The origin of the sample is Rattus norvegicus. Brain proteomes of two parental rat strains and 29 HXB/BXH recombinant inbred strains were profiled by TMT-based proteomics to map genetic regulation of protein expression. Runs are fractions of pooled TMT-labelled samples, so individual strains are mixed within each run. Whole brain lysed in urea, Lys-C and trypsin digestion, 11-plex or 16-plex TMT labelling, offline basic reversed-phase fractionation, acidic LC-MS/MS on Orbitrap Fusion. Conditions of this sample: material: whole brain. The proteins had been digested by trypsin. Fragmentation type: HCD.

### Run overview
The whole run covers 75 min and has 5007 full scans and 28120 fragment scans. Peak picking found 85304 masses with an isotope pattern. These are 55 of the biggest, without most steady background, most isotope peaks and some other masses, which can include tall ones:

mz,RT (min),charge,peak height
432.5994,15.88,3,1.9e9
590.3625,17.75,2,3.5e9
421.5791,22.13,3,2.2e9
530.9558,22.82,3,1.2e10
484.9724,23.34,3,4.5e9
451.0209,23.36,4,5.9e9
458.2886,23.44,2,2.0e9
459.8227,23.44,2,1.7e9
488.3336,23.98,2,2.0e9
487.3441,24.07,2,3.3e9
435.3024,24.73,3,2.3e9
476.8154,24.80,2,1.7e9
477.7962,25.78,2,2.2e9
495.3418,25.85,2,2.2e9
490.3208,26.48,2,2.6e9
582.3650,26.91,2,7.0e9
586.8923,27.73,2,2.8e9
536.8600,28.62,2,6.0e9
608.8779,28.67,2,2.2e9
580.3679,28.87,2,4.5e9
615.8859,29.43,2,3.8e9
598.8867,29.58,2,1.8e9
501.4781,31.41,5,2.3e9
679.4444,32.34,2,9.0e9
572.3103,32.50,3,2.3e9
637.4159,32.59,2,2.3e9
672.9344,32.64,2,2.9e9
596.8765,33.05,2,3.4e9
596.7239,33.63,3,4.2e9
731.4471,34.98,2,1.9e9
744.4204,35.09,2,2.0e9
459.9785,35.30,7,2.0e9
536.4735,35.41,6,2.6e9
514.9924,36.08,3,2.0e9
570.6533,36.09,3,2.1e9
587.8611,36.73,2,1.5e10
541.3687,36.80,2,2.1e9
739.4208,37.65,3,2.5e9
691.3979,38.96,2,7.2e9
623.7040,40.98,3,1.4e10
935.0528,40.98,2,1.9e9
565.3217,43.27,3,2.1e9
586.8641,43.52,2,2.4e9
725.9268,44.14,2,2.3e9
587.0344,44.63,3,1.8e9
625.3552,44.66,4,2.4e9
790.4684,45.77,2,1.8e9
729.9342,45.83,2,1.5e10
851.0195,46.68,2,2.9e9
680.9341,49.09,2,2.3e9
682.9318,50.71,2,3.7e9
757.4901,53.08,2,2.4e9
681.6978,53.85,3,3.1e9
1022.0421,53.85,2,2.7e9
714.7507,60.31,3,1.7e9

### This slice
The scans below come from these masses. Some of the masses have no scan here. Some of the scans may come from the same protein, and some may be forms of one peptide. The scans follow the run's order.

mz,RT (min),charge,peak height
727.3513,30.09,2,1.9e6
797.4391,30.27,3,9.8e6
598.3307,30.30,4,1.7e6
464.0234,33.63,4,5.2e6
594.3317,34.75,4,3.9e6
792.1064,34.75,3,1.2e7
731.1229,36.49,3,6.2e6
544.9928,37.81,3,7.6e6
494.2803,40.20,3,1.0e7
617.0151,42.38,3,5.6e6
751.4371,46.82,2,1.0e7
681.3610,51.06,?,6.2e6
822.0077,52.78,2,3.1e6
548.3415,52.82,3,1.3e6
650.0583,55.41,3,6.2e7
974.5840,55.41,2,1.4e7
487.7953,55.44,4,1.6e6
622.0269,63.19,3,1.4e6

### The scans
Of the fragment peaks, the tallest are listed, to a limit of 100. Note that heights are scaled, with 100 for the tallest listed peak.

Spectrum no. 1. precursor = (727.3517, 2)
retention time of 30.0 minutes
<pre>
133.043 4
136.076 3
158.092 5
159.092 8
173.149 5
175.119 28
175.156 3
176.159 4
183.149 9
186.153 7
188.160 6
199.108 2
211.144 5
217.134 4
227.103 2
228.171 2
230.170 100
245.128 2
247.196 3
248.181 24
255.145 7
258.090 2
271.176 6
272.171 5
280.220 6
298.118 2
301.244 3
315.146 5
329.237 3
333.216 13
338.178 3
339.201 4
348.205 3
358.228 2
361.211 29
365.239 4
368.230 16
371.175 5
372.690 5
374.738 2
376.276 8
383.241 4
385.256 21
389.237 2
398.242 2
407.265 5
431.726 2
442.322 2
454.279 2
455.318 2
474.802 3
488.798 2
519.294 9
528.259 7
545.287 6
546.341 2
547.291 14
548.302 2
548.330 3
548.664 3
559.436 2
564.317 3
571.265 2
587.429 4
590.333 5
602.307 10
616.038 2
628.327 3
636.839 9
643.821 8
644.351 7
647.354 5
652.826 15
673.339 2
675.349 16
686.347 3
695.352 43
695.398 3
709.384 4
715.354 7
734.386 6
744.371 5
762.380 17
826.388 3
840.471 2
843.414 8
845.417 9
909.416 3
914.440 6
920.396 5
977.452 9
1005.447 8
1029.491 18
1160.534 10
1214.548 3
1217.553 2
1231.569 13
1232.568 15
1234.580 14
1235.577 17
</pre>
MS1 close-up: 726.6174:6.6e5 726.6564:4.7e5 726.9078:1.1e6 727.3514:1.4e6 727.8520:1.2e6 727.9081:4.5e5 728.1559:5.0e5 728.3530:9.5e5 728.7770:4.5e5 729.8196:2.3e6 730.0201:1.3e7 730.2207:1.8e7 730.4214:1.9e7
Putative peptide: (tmt)-MWQSM(ox)C(cam)PLR
ID confidence: 0.99
Protein: U5 small nuclear ribonucleoprotein 200 kDa helicase (Snrnp200, F1LNJ2)
Fragment matches: 230.17: intact tag, 695.35: precursor-CH4SO 2+, 361.21: b1, 175.12: y1, 385.26: y3, 1029.49: y8-CH4SO, 762.38: b4, 675.35: b3, 368.23: y3-NH3, 547.29: b2, 333.22: a1, 845.42: b5-CH4SO, 519.29: a2, 159.09: imm W, 843.41: y7-CH4SO, 1005.45: b6-CH4SO, 528.26: y4-NH3, 715.35: y6-CH4SO, 271.18: y2-NH3, 734.39: a4, 545.29: y4, 158.09: y1-NH3, 744.37: b4-H2O, 371.18: C(cam)PL internal, 647.35: a3, 133.04: imm C(cam), 628.33: y5-CH4SO, 909.42: b5

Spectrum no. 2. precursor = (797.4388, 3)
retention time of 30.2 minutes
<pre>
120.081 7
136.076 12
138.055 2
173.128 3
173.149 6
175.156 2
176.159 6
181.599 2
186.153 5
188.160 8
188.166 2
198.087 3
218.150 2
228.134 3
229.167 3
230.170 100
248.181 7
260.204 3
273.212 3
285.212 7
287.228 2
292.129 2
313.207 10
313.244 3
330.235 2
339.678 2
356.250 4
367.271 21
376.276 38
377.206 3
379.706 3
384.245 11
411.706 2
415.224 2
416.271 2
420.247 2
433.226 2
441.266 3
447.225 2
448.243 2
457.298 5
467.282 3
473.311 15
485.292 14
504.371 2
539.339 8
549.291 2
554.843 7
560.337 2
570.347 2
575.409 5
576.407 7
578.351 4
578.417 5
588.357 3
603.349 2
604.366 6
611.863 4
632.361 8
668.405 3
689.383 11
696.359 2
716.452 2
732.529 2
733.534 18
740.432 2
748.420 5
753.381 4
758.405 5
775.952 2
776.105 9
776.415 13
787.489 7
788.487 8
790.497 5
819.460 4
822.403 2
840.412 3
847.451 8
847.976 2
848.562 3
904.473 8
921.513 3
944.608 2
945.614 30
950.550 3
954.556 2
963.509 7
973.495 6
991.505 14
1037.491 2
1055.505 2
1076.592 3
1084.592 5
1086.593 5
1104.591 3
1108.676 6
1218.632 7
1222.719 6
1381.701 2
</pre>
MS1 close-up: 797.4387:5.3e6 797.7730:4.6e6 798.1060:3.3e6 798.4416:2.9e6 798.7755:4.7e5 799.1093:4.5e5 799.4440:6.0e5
Putative peptide: (tmt)-M(ox)ATFGSAGSINYPDK(tmt)K(tmt)
ID confidence: 0.99
Protein: SLIT-ROBO Rho GTPase activating protein 3 (Srgap3, A0A8I6GHT9)
Fragment matches: 230.17: intact tag, 376.28: y1, 945.61: y4, 367.27: y2 2+, 733.53: y2, 473.31: y4 2+, 485.29: b3-CH4SO, 991.51: b9-CH4SO, 776.42: b6-CH4SO, 136.08: imm Y, 689.38: b5-CH4SO, 384.25: b2-CH4SO, 776.11: precursor-CH4SO 3+, 847.45: b7-CH4SO, 632.36: b4-CH4SO, 904.47: b8-CH4SO, 120.08: imm F, 1218.63: b11-CH4SO, 554.84: y5 2+, 1108.68: y5, 1222.72: y6, 753.38: b5, 611.86: y6 2+, 819.46: y11 2+, 848.56: y3, 377.21: b1, 1104.59: b10-CH4SO, 668.41: y7 2+, 840.41: b6, 921.51: y13 2+, 775.95: y10 2+, 740.43: y9 2+, 847.98: y12 2+, 549.29: b3, 570.35: PDK(tmt) internal, 696.36: b4, 1055.51: b9, 822.40: b6-H2O, 420.25: a2, 448.24: b2, 1037.49: b9-H2O, 603.35: y6-NH3 2+, 292.13: FGS internal, 416.27: y3-NH3 2+, 1381.70: b12-CH4SO

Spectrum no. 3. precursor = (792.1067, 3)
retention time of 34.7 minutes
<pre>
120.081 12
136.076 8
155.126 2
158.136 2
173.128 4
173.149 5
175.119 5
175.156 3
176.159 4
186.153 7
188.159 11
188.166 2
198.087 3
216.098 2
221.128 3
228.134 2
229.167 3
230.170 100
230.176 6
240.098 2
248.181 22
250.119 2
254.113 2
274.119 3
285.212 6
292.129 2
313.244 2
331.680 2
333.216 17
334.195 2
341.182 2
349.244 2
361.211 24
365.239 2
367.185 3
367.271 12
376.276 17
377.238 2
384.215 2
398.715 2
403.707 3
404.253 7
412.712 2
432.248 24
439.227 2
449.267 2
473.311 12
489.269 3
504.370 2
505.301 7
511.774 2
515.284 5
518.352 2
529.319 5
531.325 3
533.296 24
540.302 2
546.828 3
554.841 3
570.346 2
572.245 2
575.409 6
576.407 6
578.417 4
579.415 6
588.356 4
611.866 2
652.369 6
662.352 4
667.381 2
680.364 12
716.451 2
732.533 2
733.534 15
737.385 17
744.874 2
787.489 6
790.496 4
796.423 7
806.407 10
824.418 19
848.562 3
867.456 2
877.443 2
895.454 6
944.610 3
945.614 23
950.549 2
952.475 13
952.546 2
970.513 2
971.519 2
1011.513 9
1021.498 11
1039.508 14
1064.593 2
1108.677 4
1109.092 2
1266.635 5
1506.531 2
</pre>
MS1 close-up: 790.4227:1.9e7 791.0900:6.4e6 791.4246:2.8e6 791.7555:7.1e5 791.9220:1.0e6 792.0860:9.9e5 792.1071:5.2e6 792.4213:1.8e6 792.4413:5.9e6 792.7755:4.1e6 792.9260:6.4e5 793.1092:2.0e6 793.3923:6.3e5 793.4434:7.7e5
Relative to scan 2, this peptide measures about 16.00 Da lighter. The peaks in common include scan 2's y2, y2 2+, y3, y4, y4 2+, y5, y5 2+ and y6 2+. Moved by the same mass: that scan's b1 to 361.21, b2 to 432.25, b3 to 533.30, b4 to 680.36, b5 to 737.39.
Putative peptide: (tmt)-MATFGSAGSINYPDK(tmt)K(tmt)
ID confidence: 0.99
Protein: SLIT-ROBO Rho GTPase activating protein 3 (Srgap3, A0A8I6GHT9)
Fragment matches: 230.17: intact tag, 533.30: b3, 361.21: b1, 432.25: b2, 945.61: y4, 824.42: b6, 737.39: b5, 333.22: a1, 376.28: y1, 733.53: y2, 1039.51: b9, 952.48: b8, 367.27: y2 2+, 680.36: b4, 473.31: y4 2+, 120.08: imm F, 1021.50: b9-H2O, 806.41: b6-H2O, 1011.51: a9, 136.08: imm Y, 796.42: a6, 505.30: a3, 404.25: a2, 652.37: a4, 895.45: b7, 1266.64: b11, 515.28: b3-H2O, 662.35: b4-H2O, 1108.68: y5, 848.56: y3, 274.12: FGS-H2O internal, 198.09: GSA-H2O internal, 554.84: y5 2+, 570.35: PDK(tmt) internal, 228.13: IN internal, 867.46: a7, 877.44: b7-H2O, 216.10: GSA internal, 611.87: y6 2+, 292.13: FGS internal

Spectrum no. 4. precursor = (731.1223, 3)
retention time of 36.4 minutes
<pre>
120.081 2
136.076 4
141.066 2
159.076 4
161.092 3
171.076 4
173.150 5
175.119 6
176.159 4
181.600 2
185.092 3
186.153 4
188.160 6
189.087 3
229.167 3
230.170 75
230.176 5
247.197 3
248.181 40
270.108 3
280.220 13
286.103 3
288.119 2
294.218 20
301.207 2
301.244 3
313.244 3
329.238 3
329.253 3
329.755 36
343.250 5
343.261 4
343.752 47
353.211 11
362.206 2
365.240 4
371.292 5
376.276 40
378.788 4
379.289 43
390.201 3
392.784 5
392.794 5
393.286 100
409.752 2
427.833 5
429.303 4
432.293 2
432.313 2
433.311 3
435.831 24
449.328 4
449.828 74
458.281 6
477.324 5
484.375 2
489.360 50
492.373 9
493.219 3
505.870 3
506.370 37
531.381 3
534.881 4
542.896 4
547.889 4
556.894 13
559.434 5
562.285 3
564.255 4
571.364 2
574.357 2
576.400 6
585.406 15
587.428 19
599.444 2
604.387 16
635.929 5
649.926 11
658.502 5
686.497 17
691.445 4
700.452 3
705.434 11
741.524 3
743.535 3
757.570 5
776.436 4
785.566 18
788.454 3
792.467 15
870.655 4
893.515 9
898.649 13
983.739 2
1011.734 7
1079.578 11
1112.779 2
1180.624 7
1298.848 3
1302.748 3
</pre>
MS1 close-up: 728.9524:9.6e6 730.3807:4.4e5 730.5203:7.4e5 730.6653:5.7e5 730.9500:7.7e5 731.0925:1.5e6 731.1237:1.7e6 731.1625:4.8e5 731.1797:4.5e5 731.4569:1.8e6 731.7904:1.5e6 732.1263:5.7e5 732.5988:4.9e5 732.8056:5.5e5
Putative peptide: (tmt)-K(tmt)VVLLTGETSTDLK(tmt)
ID confidence: 0.99
Protein: U5 small nuclear ribonucleoprotein 200 kDa helicase (Snrnp200, F1LNJ2)
Fragment matches: 393.29: b3 2+, 230.17: intact tag, 449.83: b4 2+, 489.36: y2, 343.75: b2 2+, 376.28: y1, 506.37: b5 2+, 294.22: b1 2+, 587.43: b1, 785.57: b3, 686.50: b2, 604.39: y3, 792.47: y5, 585.41: b7 2+, 556.89: b6 2+, 898.65: b4, 705.43: y4, 649.93: b8 2+, 1079.58: y8, 893.52: y6, 1011.73: b5, 1180.62: y9, 576.40: b7-H2O 2+, 658.50: a2, 757.57: a3, 559.43: a1, 870.66: a4, 159.08: TG internal, 547.89: b6-H2O 2+, 691.45: b9-H2O 2+, 171.08: TS-H2O internal, 189.09: TS internal, 1298.85: b8, 161.09: TS-CO internal, 270.11: TGE-H2O internal, 700.45: b9 2+, 983.74: a5, 288.12: TGE internal, 1112.78: b6, 141.07: TG-H2O internal

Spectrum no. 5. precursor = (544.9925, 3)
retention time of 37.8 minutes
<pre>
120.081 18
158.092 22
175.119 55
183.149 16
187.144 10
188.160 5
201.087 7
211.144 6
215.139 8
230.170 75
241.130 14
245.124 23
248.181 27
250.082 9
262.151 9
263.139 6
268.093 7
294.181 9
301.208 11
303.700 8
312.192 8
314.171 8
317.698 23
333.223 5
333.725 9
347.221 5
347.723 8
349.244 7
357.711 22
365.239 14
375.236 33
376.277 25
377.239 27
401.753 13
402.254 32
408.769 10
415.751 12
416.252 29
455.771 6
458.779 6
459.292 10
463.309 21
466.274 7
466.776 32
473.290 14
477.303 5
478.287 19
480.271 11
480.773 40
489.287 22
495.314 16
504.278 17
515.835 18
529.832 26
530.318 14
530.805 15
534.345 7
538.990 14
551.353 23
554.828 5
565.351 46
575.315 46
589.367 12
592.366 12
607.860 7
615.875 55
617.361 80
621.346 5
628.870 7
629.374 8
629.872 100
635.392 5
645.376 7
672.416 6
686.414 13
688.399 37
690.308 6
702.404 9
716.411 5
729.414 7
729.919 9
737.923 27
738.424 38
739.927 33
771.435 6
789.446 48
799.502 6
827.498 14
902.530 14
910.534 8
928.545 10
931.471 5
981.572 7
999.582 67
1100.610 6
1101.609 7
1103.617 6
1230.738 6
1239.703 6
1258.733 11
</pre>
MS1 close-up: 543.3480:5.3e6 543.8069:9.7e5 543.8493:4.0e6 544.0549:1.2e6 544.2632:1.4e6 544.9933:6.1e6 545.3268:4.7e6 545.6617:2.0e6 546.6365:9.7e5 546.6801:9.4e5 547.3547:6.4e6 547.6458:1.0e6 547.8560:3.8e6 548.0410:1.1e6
Putative peptide: (tmt)-FTRPLTLAELSR
ID confidence: 0.99
Protein: Protein KTI12 homolog (Kti12, Q5I0L7)
Fragment matches: 629.87: b9 2+, 617.36: b3-NH3, 230.17: intact tag, 999.58: y9, 175.12: y1, 789.45: y7, 565.35: b8 2+, 575.32: y5, 688.40: y6, 375.24: y3, 377.24: b1, 529.83: b7 2+, 245.12: y2-NH3, 317.70: b3 2+, 158.09: y1-NH3, 357.71: b4-NH3 2+, 478.29: b2, 120.08: imm F, 504.28: y4, 183.15: PL-CO internal, 902.53: y8, 538.99: precursor-H2O 3+, 827.50: b5-NH3, 473.29: b6 2+, 686.41: b10 2+, 1258.73: b9, 928.55: b6-NH3, 187.14: LT-CO internal, 294.18: PLT-H2O internal, 262.15: y2, 314.17: LAE internal, 215.14: LT internal, 312.19: PLT internal, 629.37: y11 2+ iso1, 981.57: y9-H2O, 628.87: y11 2+, 201.09: AE internal, 349.24: a1, 1239.70: y11-NH3, 1230.74: a9, 771.44: y7-H2O, 211.14: PL internal

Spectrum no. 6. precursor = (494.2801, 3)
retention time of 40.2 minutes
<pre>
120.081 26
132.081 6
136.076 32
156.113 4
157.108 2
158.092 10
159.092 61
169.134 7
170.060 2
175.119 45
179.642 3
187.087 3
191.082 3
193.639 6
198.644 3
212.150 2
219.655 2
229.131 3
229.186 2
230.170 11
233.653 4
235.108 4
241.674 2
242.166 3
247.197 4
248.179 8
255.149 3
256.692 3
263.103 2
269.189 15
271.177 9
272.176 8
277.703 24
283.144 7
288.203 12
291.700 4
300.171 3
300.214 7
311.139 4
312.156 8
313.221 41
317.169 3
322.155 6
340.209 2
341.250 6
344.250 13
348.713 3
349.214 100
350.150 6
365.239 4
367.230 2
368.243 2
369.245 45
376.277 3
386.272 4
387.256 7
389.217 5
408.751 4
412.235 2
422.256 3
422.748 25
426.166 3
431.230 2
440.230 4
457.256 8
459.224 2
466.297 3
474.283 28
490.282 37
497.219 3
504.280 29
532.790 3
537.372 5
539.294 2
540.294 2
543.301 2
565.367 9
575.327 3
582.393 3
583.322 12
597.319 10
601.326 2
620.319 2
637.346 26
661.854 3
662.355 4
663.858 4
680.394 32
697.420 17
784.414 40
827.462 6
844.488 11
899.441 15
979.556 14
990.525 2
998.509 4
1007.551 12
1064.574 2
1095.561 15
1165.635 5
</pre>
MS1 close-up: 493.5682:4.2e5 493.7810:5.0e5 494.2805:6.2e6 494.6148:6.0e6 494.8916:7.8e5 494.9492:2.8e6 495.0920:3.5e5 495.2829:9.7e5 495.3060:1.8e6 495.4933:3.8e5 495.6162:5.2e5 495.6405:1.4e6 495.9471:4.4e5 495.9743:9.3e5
Putative peptide: (tmt)-RPVDFYWLR
ID confidence: 0.99
Protein: Mitochondrial ribosomal protein S30 (Mrps30, A0A8I6AUY4)
Fragment matches: 349.21: b4 2+, 159.09: imm W, 175.12: y1, 784.41: y5, 136.08: imm Y, 680.39: b4-NH3, 504.28: b6 2+, 474.28: y3, 637.35: y4, 120.08: imm F, 422.75: b5 2+, 697.42: b4, 899.44: y6, 1095.56: y8, 979.56: a6, 1007.55: b6, 288.20: y2, 230.17: intact tag, 844.49: b5, 158.09: y1-NH3, 597.32: b7 2+, 271.18: y2-NH3, 565.37: b3-NH3, 272.18: WL-CO internal, 312.16: PVD internal, 457.26: y3-NH3, 283.14: FY-CO internal, 193.64: b1 2+, 350.15: YW internal, 827.46: b5-NH3, 322.16: YW-CO internal, 386.27: b1, 291.70: b3 2+, 311.14: FY internal, 998.51: y7, 233.65: b2-NH3 2+, 235.11: DF-CO internal, 497.22: FYW internal, 300.17: WL internal, 466.30: b2-NH3, 242.17: b2 2+, 229.13: y3-NH3 2+, 426.17: DFY internal, 582.39: b3, 620.32: y4-NH3, 459.22: PVDF internal, 990.53: b6-NH3, 263.10: DF internal, 340.21: b4-H2O 2+, 157.11: y1-H2O

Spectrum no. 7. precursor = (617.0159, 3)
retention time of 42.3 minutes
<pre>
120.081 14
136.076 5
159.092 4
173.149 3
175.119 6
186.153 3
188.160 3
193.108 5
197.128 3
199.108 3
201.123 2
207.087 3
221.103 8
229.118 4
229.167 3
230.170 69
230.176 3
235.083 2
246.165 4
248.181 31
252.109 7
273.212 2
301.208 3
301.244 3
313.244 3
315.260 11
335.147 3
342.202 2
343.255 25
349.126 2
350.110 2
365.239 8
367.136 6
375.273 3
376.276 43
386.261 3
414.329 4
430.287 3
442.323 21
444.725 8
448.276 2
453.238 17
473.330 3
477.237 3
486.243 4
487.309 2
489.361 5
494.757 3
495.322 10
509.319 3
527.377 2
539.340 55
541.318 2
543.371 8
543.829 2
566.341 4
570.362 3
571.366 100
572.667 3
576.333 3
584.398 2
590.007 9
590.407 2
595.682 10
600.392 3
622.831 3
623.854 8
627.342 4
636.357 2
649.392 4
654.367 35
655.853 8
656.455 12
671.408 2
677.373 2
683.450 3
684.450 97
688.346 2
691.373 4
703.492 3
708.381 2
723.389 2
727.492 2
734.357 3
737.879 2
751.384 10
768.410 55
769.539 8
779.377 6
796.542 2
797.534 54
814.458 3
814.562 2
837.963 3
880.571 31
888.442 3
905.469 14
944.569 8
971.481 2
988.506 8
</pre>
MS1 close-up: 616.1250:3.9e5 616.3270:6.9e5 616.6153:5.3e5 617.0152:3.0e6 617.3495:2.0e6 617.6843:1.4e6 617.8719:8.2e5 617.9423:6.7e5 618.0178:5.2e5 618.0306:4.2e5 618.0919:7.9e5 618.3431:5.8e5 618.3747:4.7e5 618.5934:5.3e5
Putative peptide: (tmt)-LVELLM(ox)HNDYK(tmt)
ID confidence: 0.99
Protein: Importin subunit alpha-6 (Kpna5, Q56R16) (or a close relative)
Fragment matches: 571.37: b3, 684.45: b4, 230.17: intact tag, 539.34: y2, 768.41: y4, 797.53: b5, 376.28: y1, 654.37: y3, 880.57: b6-CH4SO, 343.26: b1, 442.32: b2, 453.24: y5 2+, 905.47: y5, 656.46: a4, 315.26: a1, 751.38: y4-NH3, 595.68: precursor-CH4SO 3+, 988.51: y6-CH4SO, 444.73: y5-NH3 2+, 543.37: a3, 944.57: b6, 769.54: a5, 655.85: b9 2+, 252.11: HN internal, 367.14: HND internal, 136.08: imm Y, 414.33: a2, 229.12: VE internal, 888.44: y5-NH3, 201.12: VE-CO internal, 342.20: VEL internal, 541.32: b7 2+, 636.36: y3-H2O

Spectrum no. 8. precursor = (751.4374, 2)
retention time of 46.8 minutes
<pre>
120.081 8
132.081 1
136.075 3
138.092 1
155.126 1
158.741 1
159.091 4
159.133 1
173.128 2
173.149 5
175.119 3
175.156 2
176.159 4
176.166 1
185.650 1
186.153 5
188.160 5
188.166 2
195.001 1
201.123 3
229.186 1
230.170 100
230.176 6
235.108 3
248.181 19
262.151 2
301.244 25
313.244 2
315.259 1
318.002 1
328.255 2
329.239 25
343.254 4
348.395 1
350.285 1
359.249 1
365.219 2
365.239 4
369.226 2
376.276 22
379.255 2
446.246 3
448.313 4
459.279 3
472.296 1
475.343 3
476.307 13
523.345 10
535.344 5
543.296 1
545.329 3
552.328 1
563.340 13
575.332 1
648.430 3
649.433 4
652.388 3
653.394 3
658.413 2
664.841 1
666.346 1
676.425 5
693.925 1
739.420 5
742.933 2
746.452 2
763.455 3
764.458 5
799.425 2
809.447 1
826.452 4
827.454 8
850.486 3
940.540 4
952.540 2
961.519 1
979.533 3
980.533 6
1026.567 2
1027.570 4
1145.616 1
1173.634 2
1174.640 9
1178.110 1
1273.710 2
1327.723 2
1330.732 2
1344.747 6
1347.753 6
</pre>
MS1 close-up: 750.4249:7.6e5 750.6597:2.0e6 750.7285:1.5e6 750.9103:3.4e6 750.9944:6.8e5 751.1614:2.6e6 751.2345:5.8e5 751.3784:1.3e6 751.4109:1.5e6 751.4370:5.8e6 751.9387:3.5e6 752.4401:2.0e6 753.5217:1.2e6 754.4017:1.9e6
Putative peptide: (tmt)-VFSLSSEFK(tmt)
ID confidence: 0.99
Protein: U5 small nuclear ribonucleoprotein 200 kDa helicase (Snrnp200, F1LNJ2)
Fragment matches: 230.17: intact tag, 329.24: b1, 301.24: a1, 376.28: y1, 563.34: b3, 476.31: b2, 523.35: y2, 120.08: imm F, 739.42: y4, 535.34: a3, 676.43: b4, 826.45: y5, 448.31: a2, 763.46: b5, 545.33: b3-H2O, 648.43: a4, 979.53: b7, 652.39: y3, 850.49: b6, 1026.57: y7, 658.41: b4-H2O, 1173.63: y8, 359.25: y1-NH3, 961.52: b7-H2O

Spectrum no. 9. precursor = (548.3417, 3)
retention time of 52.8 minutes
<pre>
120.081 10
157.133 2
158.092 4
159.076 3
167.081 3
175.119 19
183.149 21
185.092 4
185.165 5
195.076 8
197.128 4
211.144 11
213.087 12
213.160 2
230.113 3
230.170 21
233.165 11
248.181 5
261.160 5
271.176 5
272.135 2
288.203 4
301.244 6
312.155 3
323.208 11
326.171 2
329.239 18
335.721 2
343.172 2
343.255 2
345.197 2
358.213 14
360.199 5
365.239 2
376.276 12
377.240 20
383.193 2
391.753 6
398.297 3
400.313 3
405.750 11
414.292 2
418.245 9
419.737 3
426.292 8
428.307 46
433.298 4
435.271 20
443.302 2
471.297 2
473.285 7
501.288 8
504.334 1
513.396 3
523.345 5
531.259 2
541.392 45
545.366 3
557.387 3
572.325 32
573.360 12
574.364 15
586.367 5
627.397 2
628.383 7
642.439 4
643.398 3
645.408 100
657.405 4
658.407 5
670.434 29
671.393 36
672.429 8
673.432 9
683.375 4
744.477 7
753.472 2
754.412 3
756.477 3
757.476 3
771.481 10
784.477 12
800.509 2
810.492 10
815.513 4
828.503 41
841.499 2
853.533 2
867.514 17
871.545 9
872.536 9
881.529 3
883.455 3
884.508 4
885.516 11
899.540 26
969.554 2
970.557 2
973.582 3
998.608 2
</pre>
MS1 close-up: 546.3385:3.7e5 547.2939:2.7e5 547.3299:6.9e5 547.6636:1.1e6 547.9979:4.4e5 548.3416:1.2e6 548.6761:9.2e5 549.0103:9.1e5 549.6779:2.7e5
Putative peptide: (tmt)-VVIETGAVPIFIR
ID confidence: 0.99
Protein: Importin subunit alpha-6 (Kpna5, Q56R16)
Fragment matches: 645.41: y5, 428.31: b2, 541.39: b3, 828.50: b6, 670.43: b4, 899.54: b7, 183.15: PI-CO internal, 230.17: intact tag, 435.27: y3, 175.12: y1, 329.24: b1, 358.21: PIF internal, 211.14: PI internal, 323.21: y5 2+, 233.17: IF-CO internal, 810.49: b6-H2O, 120.08: imm F, 771.48: b5, 872.54: y8, 418.25: y3-NH3, 871.55: a7, 744.48: y6, 628.38: y5-NH3, 301.24: a1, 271.18: y2-NH3, 261.16: IF internal, 185.17: VI-CO internal, 642.44: a4, 815.51: y7, 197.13: VP internal, 158.09: y1-NH3, 288.20: y2, 513.40: a3, 400.31: a2, 881.53: b7-H2O, 159.08: TG internal, 230.11: TGA internal, 973.58: y9, 471.30: PIFI internal, 998.61: b8, 753.47: b5-H2O, 213.16: VI internal, 800.51: a6

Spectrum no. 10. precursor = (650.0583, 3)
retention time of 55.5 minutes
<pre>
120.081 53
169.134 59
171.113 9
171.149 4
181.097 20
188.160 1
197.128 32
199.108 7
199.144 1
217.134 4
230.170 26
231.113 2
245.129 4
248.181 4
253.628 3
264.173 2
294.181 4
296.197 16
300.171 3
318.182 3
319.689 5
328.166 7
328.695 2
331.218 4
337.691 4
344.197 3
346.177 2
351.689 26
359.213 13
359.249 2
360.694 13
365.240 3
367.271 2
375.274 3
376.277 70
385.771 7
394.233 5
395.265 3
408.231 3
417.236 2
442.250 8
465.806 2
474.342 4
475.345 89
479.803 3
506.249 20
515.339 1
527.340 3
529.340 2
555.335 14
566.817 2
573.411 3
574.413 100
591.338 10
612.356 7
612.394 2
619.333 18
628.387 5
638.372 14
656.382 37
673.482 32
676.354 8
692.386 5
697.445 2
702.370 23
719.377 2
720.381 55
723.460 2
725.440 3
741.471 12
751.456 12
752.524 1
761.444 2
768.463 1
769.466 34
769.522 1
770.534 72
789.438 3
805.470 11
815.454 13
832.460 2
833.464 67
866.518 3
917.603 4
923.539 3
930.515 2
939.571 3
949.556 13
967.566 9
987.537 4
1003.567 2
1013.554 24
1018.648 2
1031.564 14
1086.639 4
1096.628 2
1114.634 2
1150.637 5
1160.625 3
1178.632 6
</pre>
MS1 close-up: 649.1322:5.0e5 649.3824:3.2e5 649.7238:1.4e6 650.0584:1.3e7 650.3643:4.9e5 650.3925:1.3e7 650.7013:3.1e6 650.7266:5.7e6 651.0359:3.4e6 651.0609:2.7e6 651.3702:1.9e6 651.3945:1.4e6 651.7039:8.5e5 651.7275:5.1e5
Putative peptide: (tmt)-EM(ox)LTLPTFPVVVK(tmt)
ID confidence: 0.99
Protein: Synapsin-2 (Syn2, Q63537)
Fragment matches: 574.41: y3, 475.35: y2, 770.53: y5, 376.28: y1, 833.46: b5, 169.13: PV-CO internal, 720.38: b4, 120.08: imm F, 656.38: b4-CH4SO, 769.47: b5-CH4SO, 673.48: y4, 197.13: PV internal, 230.17: intact tag, 1013.55: b7-H2O, 702.37: b4-H2O, 506.25: b2, 181.10: PT-H2O internal, 619.33: b3, 296.20: PVV internal, 1031.56: b7, 555.34: b3-CH4SO, 359.21: b1, 815.45: b5-H2O, 805.47: a5, 591.34: a3, 171.11: PT-CO internal, 967.57: b7-CH4SO, 442.25: b2-CH4SO, 385.77: y5 2+, 199.11: PT internal, 328.17: PTF-H2O internal, 1178.63: b8, 692.39: a4, 1150.64: a8, 217.13: FP-CO internal, 245.13: FP internal, 917.60: y6, 171.15: VV-CO internal, 331.22: a1, 344.20: FPV internal, 1160.63: b8-H2O, 395.27: PVVV internal, 866.52: b6-CH4SO, 1003.57: a7, 346.18: PTF internal, 1018.65: y7, 930.52: b6, 359.25: y1-NH3, 1114.63: b8-CH4SO, 199.14: VV internal

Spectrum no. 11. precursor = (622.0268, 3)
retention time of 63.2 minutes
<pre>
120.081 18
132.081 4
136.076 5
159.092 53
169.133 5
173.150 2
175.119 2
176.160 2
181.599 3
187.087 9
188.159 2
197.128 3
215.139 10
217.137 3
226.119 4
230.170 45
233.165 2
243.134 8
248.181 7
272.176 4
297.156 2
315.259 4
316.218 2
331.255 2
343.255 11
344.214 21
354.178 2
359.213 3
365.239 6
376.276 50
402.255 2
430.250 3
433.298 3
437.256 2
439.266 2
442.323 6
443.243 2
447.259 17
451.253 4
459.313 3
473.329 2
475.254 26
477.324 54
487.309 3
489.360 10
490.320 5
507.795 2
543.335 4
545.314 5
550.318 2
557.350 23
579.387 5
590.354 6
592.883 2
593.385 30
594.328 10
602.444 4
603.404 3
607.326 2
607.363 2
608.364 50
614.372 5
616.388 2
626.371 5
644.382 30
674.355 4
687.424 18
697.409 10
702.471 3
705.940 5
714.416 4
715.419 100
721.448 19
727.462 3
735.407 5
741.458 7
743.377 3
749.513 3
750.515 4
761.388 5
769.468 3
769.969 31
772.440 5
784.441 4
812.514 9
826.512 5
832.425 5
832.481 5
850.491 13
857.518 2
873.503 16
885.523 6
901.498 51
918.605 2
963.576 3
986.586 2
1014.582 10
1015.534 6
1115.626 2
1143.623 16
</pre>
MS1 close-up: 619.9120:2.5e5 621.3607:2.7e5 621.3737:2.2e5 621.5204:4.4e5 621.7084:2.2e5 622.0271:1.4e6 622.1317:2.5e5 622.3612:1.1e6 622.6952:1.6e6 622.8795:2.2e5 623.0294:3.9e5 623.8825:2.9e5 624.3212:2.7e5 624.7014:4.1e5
Putative peptide: (tmt)-LVDSAWLEIMTK(tmt)
ID confidence: 0.99
Protein: Tyrosine-protein kinase BAZ1B (Baz1b, A6J0E2)
Fragment matches: 715.42: b5, 477.32: y2, 159.09: imm W, 901.50: b6, 608.36: y3, 376.28: y1, 230.17: intact tag, 644.38: b4, 557.35: b3, 721.45: y4, 687.42: a5, 1143.62: b8, 873.50: a6, 850.49: y5, 343.26: b1, 697.41: b5-H2O, 215.14: LE-CO internal, 1014.58: b7, 243.13: LE internal, 442.32: b2, 590.35: y3-H2O, 832.48: y5-H2O, 626.37: b4-H2O, 315.26: a1, 459.31: y2-H2O, 963.58: y6, 986.59: a7, 1115.63: a8, 616.39: a4

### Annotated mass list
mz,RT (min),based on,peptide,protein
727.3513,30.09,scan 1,(tmt)-MWQSM(ox)C(cam)PLR,Snrnp200
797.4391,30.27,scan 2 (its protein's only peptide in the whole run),(tmt)-M(ox)ATFGSAGSINYPDK(tmt)K(tmt),Srgap3 (rests on one peptide)
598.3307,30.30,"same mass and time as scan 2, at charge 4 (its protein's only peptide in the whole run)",(tmt)-M(ox)ATFGSAGSINYPDK(tmt)K(tmt),Srgap3 (rests on one peptide)
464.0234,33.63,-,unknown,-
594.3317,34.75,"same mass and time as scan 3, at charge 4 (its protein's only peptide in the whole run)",(tmt)-MATFGSAGSINYPDK(tmt)K(tmt),Srgap3 (rests on one peptide)
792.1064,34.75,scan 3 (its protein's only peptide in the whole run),(tmt)-MATFGSAGSINYPDK(tmt)K(tmt),Srgap3 (rests on one peptide)
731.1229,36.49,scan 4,(tmt)-K(tmt)VVLLTGETSTDLK(tmt),Snrnp200
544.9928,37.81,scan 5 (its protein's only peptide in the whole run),(tmt)-FTRPLTLAELSR,Kti12 (rests on one peptide)
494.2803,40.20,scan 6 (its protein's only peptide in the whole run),(tmt)-RPVDFYWLR,Mrps30 (rests on one peptide)
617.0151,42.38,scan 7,(tmt)-LVELLM(ox)HNDYK(tmt),Kpna5 (or a close relative)
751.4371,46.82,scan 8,(tmt)-VFSLSSEFK(tmt),Snrnp200
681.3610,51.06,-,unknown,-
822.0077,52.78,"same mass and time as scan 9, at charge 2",(tmt)-VVIETGAVPIFIR,Kpna5
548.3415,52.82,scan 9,(tmt)-VVIETGAVPIFIR,Kpna5
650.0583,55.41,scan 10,(tmt)-EM(ox)LTLPTFPVVVK(tmt),Syn2
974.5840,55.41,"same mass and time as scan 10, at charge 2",(tmt)-EM(ox)LTLPTFPVVVK(tmt),Syn2
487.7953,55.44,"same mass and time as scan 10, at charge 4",(tmt)-EM(ox)LTLPTFPVVVK(tmt),Syn2
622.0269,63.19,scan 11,(tmt)-LVDSAWLEIMTK(tmt),Baz1b

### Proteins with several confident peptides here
- Scans 1, 4 and 8: 3 peptides of U5 small nuclear ribonucleoprotein 200 kDa helicase (Snrnp200, F1LNJ2). These scans cover residues 1017-1025, 1122-1130 and 1407-1420 of its 2139 residues.
- Scans 7 and 9: 2 peptides of Importin subunit alpha-6 (Kpna5, Q56R16). These scans cover residues 165-177 and 302-312 of its 539 residues. 1 of the peptides could also come from a close relative.